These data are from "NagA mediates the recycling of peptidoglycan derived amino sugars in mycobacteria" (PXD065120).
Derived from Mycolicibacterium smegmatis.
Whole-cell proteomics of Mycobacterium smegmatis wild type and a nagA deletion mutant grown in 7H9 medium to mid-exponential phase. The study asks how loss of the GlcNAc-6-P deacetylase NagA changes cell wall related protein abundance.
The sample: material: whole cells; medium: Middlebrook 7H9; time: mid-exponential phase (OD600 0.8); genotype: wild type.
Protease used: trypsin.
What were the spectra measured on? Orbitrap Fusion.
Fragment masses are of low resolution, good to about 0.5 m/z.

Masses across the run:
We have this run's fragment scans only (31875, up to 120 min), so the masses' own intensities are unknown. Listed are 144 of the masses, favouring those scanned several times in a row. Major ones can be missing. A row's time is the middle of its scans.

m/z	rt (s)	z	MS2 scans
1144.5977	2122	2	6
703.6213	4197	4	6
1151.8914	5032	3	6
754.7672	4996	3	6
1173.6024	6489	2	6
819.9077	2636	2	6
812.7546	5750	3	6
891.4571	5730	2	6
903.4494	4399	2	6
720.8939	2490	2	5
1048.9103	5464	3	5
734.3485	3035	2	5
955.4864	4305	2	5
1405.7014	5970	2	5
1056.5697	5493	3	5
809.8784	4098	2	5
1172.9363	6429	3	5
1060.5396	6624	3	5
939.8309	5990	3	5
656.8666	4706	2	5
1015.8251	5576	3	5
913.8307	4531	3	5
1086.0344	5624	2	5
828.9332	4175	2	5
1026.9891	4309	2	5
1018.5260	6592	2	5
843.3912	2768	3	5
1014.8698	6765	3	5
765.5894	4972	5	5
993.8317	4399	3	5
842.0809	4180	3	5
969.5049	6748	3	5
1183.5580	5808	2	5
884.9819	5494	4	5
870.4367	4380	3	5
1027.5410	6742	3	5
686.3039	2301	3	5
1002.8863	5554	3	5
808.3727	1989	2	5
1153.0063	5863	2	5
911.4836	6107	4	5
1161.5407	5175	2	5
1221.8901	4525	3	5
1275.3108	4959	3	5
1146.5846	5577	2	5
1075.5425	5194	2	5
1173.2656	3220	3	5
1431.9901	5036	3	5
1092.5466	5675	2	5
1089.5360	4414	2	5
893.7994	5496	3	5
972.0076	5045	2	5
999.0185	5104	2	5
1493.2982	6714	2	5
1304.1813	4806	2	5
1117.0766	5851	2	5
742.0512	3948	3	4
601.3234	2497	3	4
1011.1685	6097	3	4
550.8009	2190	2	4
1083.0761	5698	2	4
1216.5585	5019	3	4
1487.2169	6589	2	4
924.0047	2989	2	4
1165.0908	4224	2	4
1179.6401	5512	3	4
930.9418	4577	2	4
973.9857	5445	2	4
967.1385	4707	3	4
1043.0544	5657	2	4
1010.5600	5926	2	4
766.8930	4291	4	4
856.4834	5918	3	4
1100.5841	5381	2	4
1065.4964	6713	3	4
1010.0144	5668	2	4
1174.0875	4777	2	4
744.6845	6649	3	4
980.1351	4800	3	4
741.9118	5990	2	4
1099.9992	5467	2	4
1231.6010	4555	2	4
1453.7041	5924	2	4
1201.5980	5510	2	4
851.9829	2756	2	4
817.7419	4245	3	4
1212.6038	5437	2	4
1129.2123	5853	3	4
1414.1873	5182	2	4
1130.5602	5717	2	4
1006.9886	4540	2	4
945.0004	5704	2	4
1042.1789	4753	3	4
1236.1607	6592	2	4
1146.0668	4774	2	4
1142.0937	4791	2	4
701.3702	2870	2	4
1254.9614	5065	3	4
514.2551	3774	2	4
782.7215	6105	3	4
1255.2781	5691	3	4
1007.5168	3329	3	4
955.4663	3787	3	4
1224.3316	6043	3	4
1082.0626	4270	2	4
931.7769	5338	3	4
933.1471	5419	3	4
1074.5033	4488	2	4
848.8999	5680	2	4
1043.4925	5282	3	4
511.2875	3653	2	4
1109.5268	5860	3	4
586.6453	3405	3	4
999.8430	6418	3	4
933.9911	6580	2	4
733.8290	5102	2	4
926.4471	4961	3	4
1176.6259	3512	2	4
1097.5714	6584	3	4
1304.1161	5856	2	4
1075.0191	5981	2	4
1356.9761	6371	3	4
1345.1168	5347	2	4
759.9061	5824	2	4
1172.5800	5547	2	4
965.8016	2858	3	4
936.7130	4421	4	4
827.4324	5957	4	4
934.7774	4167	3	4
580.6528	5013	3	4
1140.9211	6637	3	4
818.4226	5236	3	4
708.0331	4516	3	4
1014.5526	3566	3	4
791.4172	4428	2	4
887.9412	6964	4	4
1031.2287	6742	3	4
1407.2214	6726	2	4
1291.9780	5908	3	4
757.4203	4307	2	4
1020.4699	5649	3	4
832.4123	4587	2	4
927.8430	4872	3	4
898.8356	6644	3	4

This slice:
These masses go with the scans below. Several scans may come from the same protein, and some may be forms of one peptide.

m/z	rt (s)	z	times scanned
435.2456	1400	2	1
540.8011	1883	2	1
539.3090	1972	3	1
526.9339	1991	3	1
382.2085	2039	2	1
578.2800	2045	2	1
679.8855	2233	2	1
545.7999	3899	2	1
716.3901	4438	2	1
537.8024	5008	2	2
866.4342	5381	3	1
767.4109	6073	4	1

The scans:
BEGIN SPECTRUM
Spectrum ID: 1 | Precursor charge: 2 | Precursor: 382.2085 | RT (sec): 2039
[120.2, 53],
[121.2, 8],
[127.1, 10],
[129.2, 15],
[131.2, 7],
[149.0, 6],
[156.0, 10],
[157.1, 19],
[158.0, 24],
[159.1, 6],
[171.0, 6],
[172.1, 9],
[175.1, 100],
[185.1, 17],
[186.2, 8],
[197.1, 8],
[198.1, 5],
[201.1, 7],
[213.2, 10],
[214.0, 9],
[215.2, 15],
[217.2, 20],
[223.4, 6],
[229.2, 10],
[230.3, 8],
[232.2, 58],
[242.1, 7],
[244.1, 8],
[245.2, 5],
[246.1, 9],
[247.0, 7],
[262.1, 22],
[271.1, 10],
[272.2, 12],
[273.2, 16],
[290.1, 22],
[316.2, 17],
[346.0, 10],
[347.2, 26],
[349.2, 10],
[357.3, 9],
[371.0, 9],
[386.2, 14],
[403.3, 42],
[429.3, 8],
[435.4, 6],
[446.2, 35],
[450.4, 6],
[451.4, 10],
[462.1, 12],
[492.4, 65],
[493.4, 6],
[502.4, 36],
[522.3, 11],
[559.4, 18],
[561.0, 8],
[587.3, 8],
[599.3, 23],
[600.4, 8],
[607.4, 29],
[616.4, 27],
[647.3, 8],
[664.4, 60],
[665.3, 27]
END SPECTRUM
Fragment ions: y1 at 175.1; y3 at 435.4; y4 at 492.4; y5 at 607.4; y6 at 664.4; b2 at 157.1; b3 at 272.2; y6-NH3 at 647.3; a2 at 129.2; a3 at 244.1; imm F at 120.2; y4 isotope at 493.4; y6 isotope at 665.3
Peptide matches:
1. VGDGFIR (likely)

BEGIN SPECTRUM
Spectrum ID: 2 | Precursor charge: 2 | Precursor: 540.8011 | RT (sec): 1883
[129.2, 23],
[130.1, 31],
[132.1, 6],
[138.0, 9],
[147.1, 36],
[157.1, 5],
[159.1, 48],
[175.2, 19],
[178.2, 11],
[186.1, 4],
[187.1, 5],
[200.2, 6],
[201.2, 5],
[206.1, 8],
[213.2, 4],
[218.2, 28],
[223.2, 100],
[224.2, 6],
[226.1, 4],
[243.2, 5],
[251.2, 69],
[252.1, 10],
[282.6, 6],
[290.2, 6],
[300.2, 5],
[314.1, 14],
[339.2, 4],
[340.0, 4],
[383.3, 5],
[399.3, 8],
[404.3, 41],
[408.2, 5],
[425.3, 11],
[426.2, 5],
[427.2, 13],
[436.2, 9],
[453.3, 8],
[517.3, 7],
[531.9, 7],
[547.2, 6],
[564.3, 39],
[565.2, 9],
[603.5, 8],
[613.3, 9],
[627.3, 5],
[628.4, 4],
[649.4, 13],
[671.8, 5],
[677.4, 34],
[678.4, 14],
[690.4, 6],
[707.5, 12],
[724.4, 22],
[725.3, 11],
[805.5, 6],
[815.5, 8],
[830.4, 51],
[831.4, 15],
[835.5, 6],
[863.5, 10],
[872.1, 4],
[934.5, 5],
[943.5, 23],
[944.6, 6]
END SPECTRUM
Fragment ions: y1 at 147.1; y2 at 218.2; y3 at 404.3; y4 at 517.3; y8 at 830.4; y9 at 943.5; b2 at 251.2; b5 at 436.2; b6 at 564.3; b7 at 677.4; b8 at 863.5; b9 at 934.5; y1-H2O at 129.2; y1-NH3 at 130.1; y2-H2O at 200.2; b3-H2O at 290.2; a2 at 223.2; a7 at 649.4; a8 at 835.5; prec-H2O 2+ at 531.9; imm W at 159.1; b6 isotope at 565.2; b7 isotope at 678.4; y8 isotope at 831.4; y9 isotope at 944.6
Peptide matches:
1. HLGGAQIWAK (near certain)
Source protein: 1-aminocyclopropane-1-carboxylate deaminase (MSMEG_6740, A0R710)

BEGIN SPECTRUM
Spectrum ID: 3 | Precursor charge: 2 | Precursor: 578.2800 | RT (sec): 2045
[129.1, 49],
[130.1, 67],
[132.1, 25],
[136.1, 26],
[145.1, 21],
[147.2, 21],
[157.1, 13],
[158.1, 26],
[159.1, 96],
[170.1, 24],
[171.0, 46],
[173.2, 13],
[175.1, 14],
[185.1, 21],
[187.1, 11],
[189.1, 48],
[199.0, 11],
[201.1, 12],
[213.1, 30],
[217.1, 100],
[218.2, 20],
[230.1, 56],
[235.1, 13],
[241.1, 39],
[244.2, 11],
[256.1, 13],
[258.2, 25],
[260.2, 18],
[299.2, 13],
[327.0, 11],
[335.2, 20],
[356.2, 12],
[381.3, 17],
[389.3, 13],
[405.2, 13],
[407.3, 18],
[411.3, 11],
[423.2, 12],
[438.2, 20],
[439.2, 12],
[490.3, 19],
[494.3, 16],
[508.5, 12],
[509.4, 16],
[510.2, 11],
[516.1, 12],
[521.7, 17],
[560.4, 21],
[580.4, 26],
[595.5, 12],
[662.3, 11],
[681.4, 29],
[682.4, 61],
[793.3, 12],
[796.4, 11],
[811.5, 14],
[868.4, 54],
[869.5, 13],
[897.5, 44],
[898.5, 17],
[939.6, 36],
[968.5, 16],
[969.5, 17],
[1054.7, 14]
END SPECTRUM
Fragment ions: y1 at 147.2; y2 at 260.2; y3 at 407.3; y4 at 494.3; y5 at 595.5; y6 at 682.4; y7 at 811.5; y8 at 868.4; y9 at 939.6; b2 at 217.1; b7 at 662.3; y1-H2O at 129.1; y1-NH3 at 130.1; y3-H2O at 389.3; b2-H2O at 199.0; a2 at 189.1; y8 isotope at 869.5
Peptide matches:
1. TDAGESTSFIK (near certain)
Source protein: Histidine kinase/HSP90-like ATPase domain-containing protein (MSMEI_5969, I7GA44)

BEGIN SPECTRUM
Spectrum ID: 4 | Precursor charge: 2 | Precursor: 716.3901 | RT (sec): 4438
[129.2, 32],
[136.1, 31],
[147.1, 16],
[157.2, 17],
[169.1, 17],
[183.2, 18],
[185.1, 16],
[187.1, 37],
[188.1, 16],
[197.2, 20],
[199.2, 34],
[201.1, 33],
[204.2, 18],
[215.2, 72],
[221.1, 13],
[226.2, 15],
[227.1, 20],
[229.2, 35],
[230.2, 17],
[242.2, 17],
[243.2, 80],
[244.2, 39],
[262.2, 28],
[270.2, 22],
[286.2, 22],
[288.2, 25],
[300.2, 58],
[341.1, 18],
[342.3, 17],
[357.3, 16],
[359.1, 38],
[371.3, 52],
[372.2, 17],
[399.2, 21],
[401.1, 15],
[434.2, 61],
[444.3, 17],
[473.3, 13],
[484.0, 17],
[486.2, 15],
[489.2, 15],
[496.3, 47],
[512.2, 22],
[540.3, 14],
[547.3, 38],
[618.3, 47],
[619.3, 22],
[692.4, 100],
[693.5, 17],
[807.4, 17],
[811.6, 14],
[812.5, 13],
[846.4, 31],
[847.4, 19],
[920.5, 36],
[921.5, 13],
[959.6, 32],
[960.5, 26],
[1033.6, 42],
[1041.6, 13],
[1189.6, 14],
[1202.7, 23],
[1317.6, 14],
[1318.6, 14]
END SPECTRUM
Fragment ions: y1 at 147.1; y2 at 204.2; y4 at 496.3; y6 at 692.4; y7 at 807.4; y8 at 920.5; y9 at 1033.6; y11 at 1189.6; y12 at 1318.6; b2 at 243.2; b3 at 300.2; b4 at 399.2; b5 at 512.2; y1-H2O at 129.2; y2-NH3 at 187.1; b2-NH3 at 226.2; a2 at 215.2; a4 at 371.3; imm Y at 136.1; y6 isotope at 693.5; y8 isotope at 921.5
Peptide matches:
1. LEGVILDPVYEGK (near certain)
Source protein: 1-aminocyclopropane-1-carboxylate deaminase (MSMEG_6740, A0R710)

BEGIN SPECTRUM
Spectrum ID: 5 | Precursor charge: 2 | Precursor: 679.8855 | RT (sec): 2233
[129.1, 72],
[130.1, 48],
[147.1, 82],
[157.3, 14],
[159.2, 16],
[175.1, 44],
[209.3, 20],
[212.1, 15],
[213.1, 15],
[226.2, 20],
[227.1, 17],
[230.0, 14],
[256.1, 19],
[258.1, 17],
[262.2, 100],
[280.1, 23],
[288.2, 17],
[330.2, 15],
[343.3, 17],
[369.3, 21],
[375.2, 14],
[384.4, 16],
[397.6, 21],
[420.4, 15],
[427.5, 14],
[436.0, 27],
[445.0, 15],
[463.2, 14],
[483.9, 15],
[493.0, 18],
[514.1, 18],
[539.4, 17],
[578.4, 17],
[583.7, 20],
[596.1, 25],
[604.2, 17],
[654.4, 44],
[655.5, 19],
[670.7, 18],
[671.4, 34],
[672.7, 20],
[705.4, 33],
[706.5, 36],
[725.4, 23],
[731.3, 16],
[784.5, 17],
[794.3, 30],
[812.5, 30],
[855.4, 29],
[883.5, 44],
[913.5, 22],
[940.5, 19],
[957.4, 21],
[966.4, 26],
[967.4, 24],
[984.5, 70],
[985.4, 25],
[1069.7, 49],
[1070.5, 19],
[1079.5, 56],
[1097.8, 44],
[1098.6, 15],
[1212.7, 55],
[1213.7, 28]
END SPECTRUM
Fragment ions: y1 at 147.1; y2 at 262.2; y3 at 375.2; y7 at 705.4; b2 at 256.1; b3 at 369.3; b5 at 539.4; b6 at 654.4; b7 at 725.4; b8 at 812.5; b9 at 883.5; b10 at 984.5; b10 2+ at 493.0; b12 at 1212.7; a8 at 784.5; a1 or y1-H2O at 129.1; b6 isotope at 655.5; b10 isotope at 985.4; b12 isotope at 1213.7
Peptide matches:
1. RVIGIDASATIDK (near certain)
Source protein: 1-aminocyclopropane-1-carboxylate deaminase (MSMEG_6740, A0R710)

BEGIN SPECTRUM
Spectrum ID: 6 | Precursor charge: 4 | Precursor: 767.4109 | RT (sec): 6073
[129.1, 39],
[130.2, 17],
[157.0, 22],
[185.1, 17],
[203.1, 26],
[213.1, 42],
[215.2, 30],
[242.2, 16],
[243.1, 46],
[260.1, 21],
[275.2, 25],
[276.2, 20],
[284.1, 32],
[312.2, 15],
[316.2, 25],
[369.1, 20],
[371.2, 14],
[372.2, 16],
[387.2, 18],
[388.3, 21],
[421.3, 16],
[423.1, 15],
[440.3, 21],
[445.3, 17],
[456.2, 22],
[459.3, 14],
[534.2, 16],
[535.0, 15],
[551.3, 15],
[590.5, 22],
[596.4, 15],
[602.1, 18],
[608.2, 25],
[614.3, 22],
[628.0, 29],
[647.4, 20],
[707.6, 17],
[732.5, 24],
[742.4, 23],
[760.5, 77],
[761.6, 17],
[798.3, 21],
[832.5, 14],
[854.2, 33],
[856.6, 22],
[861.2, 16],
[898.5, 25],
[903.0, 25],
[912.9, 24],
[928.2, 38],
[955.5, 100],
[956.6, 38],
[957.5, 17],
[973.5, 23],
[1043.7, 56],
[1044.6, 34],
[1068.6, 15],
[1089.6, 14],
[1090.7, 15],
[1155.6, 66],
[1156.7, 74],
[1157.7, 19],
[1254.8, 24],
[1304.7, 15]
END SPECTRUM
Fragment ions: y2 at 276.2; y5 at 614.3; y6 at 742.4; y7 2+ at 421.3; y8 at 898.5; y9 at 955.5; y10 at 1068.6; y11 at 1155.6; y12 at 1254.8; y12 2+ at 628.0; y17 2+ at 856.6; b2 at 242.2; b5 at 647.4; b6 at 760.5; b9 at 1043.7; b10 at 1156.7; y5-H2O at 596.4; a6 at 732.5; b6 isotope at 761.6; b9 isotope at 1044.6; b10 isotope at 1157.7
Peptide matches:
1. KLEYLIPDALAQGADTLVSIGGVQSNHTR (near certain)
Source protein: 1-aminocyclopropane-1-carboxylate deaminase (MSMEG_6740, A0R710)

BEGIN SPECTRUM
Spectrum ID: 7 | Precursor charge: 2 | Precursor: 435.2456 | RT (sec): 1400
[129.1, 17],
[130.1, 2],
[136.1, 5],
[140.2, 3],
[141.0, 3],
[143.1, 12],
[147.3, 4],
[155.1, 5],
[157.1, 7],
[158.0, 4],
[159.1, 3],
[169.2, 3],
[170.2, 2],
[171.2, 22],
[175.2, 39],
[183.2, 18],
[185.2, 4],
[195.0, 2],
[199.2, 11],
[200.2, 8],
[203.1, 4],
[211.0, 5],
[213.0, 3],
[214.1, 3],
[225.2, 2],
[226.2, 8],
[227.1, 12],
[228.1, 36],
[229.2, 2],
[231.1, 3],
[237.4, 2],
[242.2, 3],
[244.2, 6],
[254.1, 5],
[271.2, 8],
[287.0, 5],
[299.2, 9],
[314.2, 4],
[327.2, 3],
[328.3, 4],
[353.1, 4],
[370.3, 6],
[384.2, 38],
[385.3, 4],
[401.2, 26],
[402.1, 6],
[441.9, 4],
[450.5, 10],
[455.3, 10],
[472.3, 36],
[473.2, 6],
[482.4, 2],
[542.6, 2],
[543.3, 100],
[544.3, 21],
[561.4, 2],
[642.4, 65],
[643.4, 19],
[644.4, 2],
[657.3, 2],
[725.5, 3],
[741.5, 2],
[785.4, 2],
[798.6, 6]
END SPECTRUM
Fragment ions: y1 at 175.2; y3 at 401.2; y4 at 472.3; y5 at 543.3; y6 at 642.4; y7 at 741.5; y8 at 798.6; b2 at 129.1; b3 at 228.1; b4 at 327.2; y3-NH3 at 384.2; y4-NH3 at 455.3; a4 at 299.2; a5 at 370.3; y3-NH3 isotope at 385.3; y3 isotope at 402.1; y4 isotope at 473.2; y5 isotope at 544.3; y6 isotope at 643.4
Peptide matches:
1. AGVVAAPER (near certain)
Source protein: Histidine kinase/HSP90-like ATPase domain-containing protein (MSMEI_5969, I7GA44)

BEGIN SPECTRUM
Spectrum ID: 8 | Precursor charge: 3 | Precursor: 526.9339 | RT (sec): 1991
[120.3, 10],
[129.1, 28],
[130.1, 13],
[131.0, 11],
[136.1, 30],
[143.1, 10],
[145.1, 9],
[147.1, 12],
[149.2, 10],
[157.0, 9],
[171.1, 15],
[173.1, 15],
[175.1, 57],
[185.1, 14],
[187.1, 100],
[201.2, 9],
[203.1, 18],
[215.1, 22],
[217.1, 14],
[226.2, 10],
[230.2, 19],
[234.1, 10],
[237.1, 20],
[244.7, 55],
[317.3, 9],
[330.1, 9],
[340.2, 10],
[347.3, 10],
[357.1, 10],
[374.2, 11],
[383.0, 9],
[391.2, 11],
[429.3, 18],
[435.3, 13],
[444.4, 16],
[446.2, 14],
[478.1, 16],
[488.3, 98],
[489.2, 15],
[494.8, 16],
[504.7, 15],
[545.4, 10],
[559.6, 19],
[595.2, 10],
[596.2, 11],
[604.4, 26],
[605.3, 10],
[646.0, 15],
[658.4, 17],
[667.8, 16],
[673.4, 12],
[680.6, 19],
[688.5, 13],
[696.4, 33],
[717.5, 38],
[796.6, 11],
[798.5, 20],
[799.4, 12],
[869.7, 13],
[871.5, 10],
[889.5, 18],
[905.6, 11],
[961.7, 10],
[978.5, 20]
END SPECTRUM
Fragment ions: y1 at 175.1; y3 at 391.2; y4 at 488.3; y4 2+ at 244.7; y6 at 658.4; b2 at 217.1; b3 at 330.1; b7 at 696.4; b10 at 978.5; y3-NH3 at 374.2; b12 2+ or b6 at 595.2; y4 isotope at 489.2
Peptide matches:
1. TDLGHATPQGIPTDR (near certain)
Source protein: Aldehyde dehydrogenase (NAD) family protein (MSMEG_5859, A0R4J8)

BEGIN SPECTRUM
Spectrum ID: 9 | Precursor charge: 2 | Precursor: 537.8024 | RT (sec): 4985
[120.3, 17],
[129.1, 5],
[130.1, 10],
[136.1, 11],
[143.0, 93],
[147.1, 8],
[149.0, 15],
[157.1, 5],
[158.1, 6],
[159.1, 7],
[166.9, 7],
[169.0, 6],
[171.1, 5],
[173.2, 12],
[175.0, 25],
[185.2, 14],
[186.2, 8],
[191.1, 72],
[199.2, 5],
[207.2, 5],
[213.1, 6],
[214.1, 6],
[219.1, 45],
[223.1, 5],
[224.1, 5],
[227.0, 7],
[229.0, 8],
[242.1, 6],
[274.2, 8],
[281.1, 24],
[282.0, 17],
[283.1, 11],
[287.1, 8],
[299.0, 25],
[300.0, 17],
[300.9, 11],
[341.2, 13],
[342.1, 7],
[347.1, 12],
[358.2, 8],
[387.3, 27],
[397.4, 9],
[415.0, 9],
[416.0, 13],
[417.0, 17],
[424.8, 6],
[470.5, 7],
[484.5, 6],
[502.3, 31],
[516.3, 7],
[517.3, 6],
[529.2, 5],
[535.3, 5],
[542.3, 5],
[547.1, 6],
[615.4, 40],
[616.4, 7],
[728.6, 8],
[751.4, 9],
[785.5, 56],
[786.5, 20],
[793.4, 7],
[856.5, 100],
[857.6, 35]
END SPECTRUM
Fragment ions: y1 at 175.0; y2 at 274.2; y3 at 387.3; y4 at 502.3; y5 at 615.4; y6 at 728.6; y7 at 785.5; y8 at 856.5; b2 at 219.1; b4 at 347.1; y1-H2O at 157.1; y1-NH3 at 158.1; a2 at 191.1; y5 isotope at 616.4; y7 isotope at 786.5; y8 isotope at 857.6
Peptide matches:
1. SMAGLIDLVR (near certain)
Source protein: 1-aminocyclopropane-1-carboxylate deaminase (MSMEG_6740, A0R710)

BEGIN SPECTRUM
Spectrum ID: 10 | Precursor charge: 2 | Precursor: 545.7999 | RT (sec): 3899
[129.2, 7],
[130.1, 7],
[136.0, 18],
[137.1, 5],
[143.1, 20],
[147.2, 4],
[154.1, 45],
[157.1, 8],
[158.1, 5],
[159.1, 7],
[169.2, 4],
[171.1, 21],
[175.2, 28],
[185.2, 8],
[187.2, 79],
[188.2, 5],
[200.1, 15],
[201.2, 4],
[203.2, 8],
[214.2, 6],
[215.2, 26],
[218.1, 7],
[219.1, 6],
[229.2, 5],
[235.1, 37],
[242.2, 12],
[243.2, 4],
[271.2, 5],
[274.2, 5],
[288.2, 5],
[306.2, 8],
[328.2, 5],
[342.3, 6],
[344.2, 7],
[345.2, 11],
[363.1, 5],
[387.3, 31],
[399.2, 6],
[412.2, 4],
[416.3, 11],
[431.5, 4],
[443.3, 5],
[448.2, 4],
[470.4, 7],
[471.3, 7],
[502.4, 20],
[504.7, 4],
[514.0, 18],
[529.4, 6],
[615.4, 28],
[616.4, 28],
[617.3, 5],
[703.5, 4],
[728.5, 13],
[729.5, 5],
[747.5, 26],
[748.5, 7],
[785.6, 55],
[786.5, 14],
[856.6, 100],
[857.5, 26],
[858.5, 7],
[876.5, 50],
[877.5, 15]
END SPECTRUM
Compared with scan 9, the neutral mass is about 15.99 Da heavier. The peaks in common include scan 9's y1, y2, y3, y4, y5, y6, y7 and y8. Shifted by that mass: scan 9's b2 to 235.1, b4 to 363.1.
Fragment ions: y1 at 175.2; y2 at 274.2; y3 at 387.3; y4 at 502.4; y5 at 615.4; y6 at 728.5; y7 at 785.6; y8 at 856.6; b2 at 235.1; b3 at 306.2; b4 at 363.1; y1-H2O at 157.1; b3-H2O at 288.2; b4-H2O at 345.2; a5 at 448.2; y6 isotope at 729.5; y7 isotope at 786.5; y8 isotope at 857.5
Peptide matches:
1. SM[Oxidation]AGLIDLVR (near certain)
Source protein: 1-aminocyclopropane-1-carboxylate deaminase (MSMEG_6740, A0R710)

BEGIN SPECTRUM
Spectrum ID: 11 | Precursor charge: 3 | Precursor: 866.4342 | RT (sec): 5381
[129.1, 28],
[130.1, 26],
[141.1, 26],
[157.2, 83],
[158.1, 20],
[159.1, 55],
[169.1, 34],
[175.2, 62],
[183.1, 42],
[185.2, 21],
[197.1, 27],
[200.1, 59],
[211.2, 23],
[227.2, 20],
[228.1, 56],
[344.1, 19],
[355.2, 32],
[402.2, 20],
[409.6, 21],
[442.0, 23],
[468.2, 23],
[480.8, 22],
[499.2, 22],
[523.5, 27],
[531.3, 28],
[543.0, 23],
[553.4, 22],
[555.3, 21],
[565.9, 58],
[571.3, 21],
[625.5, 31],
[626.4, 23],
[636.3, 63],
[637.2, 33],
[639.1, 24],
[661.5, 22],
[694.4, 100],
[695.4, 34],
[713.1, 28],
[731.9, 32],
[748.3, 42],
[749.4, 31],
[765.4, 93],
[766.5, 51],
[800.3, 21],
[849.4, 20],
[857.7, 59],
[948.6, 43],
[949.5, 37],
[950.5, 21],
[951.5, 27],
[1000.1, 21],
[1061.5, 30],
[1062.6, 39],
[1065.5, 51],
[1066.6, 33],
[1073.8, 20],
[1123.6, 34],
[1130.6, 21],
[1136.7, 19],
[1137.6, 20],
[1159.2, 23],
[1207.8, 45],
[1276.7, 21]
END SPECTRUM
Fragment ions: y1 at 175.2; y3 at 402.2; y4 at 531.3; y5 at 694.4; y6 at 765.4; y7 at 951.5; y8 at 1065.5; y9 at 1136.7; y17 3+ at 639.1; b2 at 185.2; a2 or y1-H2O at 157.2; imm W at 159.1; y5 isotope at 695.4; y6 isotope at 766.5; y8 isotope at 1066.6
Peptide matches:
1. AIPAGASDHPLGGLGFANWAYEVQR (very likely)
Source protein: 1-aminocyclopropane-1-carboxylate deaminase (MSMEG_6740, A0R710)

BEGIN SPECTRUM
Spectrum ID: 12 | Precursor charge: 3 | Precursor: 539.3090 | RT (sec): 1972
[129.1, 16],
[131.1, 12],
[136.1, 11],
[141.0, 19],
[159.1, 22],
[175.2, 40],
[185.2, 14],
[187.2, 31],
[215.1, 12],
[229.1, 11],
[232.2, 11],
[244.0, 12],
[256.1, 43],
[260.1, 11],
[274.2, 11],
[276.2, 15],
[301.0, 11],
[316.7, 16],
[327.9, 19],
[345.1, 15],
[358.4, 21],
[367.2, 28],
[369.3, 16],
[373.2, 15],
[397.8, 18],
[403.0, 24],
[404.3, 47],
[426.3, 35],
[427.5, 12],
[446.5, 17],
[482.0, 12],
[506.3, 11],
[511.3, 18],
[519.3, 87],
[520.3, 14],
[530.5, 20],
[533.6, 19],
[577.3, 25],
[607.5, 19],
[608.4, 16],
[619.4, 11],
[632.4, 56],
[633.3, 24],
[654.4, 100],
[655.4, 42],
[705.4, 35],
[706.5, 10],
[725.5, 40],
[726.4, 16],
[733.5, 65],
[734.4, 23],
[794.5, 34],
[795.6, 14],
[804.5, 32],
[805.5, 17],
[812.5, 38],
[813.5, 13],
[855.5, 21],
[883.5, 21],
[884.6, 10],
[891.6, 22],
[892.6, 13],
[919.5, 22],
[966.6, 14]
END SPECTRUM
Relative to scan 5, this peptide measures about 257.15 Da heavier. Recurring here: that scan's b2, b3, b6, b7, b8 and b9. Moved by the same mass: scan 5's y1 to 404.3 (y3 here), y2 to 519.3 (y4 here), y3 to 632.4 (y5 here).
Fragment ions: y1 at 175.2; y2 at 276.2; y3 at 404.3; y4 at 519.3; y4 2+ at 260.1; y5 at 632.4; y5 2+ at 316.7; y6 at 733.5; y7 at 804.5; y7 2+ at 403.0; y8 at 891.6; y8 2+ at 446.5; y9 2+ at 482.0; b2 at 256.1; b3 at 369.3; b3 2+ at 185.2; b4 at 426.3; b6 at 654.4; b6 2+ at 327.9; b7 at 725.5; b8 at 812.5; b9 at 883.5; b10-H2O at 966.6; b8-H2O 2+ or y11 3+ at 397.8; prec-H2O 3+ at 533.6; b4 isotope at 427.5; y4 isotope at 520.3; y5 isotope at 633.3; b6 isotope at 655.4; b7 isotope at 726.4; y6 isotope at 734.4; y7 isotope at 805.5; b8 isotope at 813.5; b9 isotope at 884.6; y8 isotope at 892.6
Peptide matches:
1. RVIGIDASATIDKTR (near certain)
Source protein: 1-aminocyclopropane-1-carboxylate deaminase (MSMEG_6740, A0R710)

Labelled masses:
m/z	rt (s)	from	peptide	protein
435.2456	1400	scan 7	AGVVAAPER	Histidine kinase/HSP90-like ATPase domain-containing protein (I7GA44)
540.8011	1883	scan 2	HLGGAQIWAK	1-aminocyclopropane-1-carboxylate deaminase (A0R710)
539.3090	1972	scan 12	RVIGIDASATIDKTR	1-aminocyclopropane-1-carboxylate deaminase (A0R710)
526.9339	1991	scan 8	TDLGHATPQGIPTDR	Aldehyde dehydrogenase (NAD) family protein (A0R4J8)
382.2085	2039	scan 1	VGDGFIR (uncertain)	-
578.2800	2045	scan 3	TDAGESTSFIK	Histidine kinase/HSP90-like ATPase domain-containing protein (I7GA44)
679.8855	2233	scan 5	RVIGIDASATIDK	1-aminocyclopropane-1-carboxylate deaminase (A0R710)
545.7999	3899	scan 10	SM[Oxidation]AGLIDLVR	1-aminocyclopropane-1-carboxylate deaminase (A0R710)
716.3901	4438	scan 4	LEGVILDPVYEGK	1-aminocyclopropane-1-carboxylate deaminase (A0R710)
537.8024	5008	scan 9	SMAGLIDLVR	1-aminocyclopropane-1-carboxylate deaminase (A0R710)
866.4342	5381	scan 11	AIPAGASDHPLGGLGFANWAYEVQR	1-aminocyclopropane-1-carboxylate deaminase (A0R710)
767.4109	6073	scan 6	KLEYLIPDALAQGADTLVSIGGVQSNHTR	1-aminocyclopropane-1-carboxylate deaminase (A0R710)

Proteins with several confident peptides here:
- Scans 2, 4, 5, 6, 9, 10, 11 and 12: 7 peptides of 1-aminocyclopropane-1-carboxylate deaminase (MSMEG_6740, A0R710). These scans cover residues 27-36, 53-81, 156-180, 217-231 and 284-306 of its 334 residues.
- Scans 3 and 7: 2 peptides of Histidine kinase/HSP90-like ATPase domain-containing protein (MSMEI_5969, I7GA44). These scans cover residues 2-21 of its 148 residues.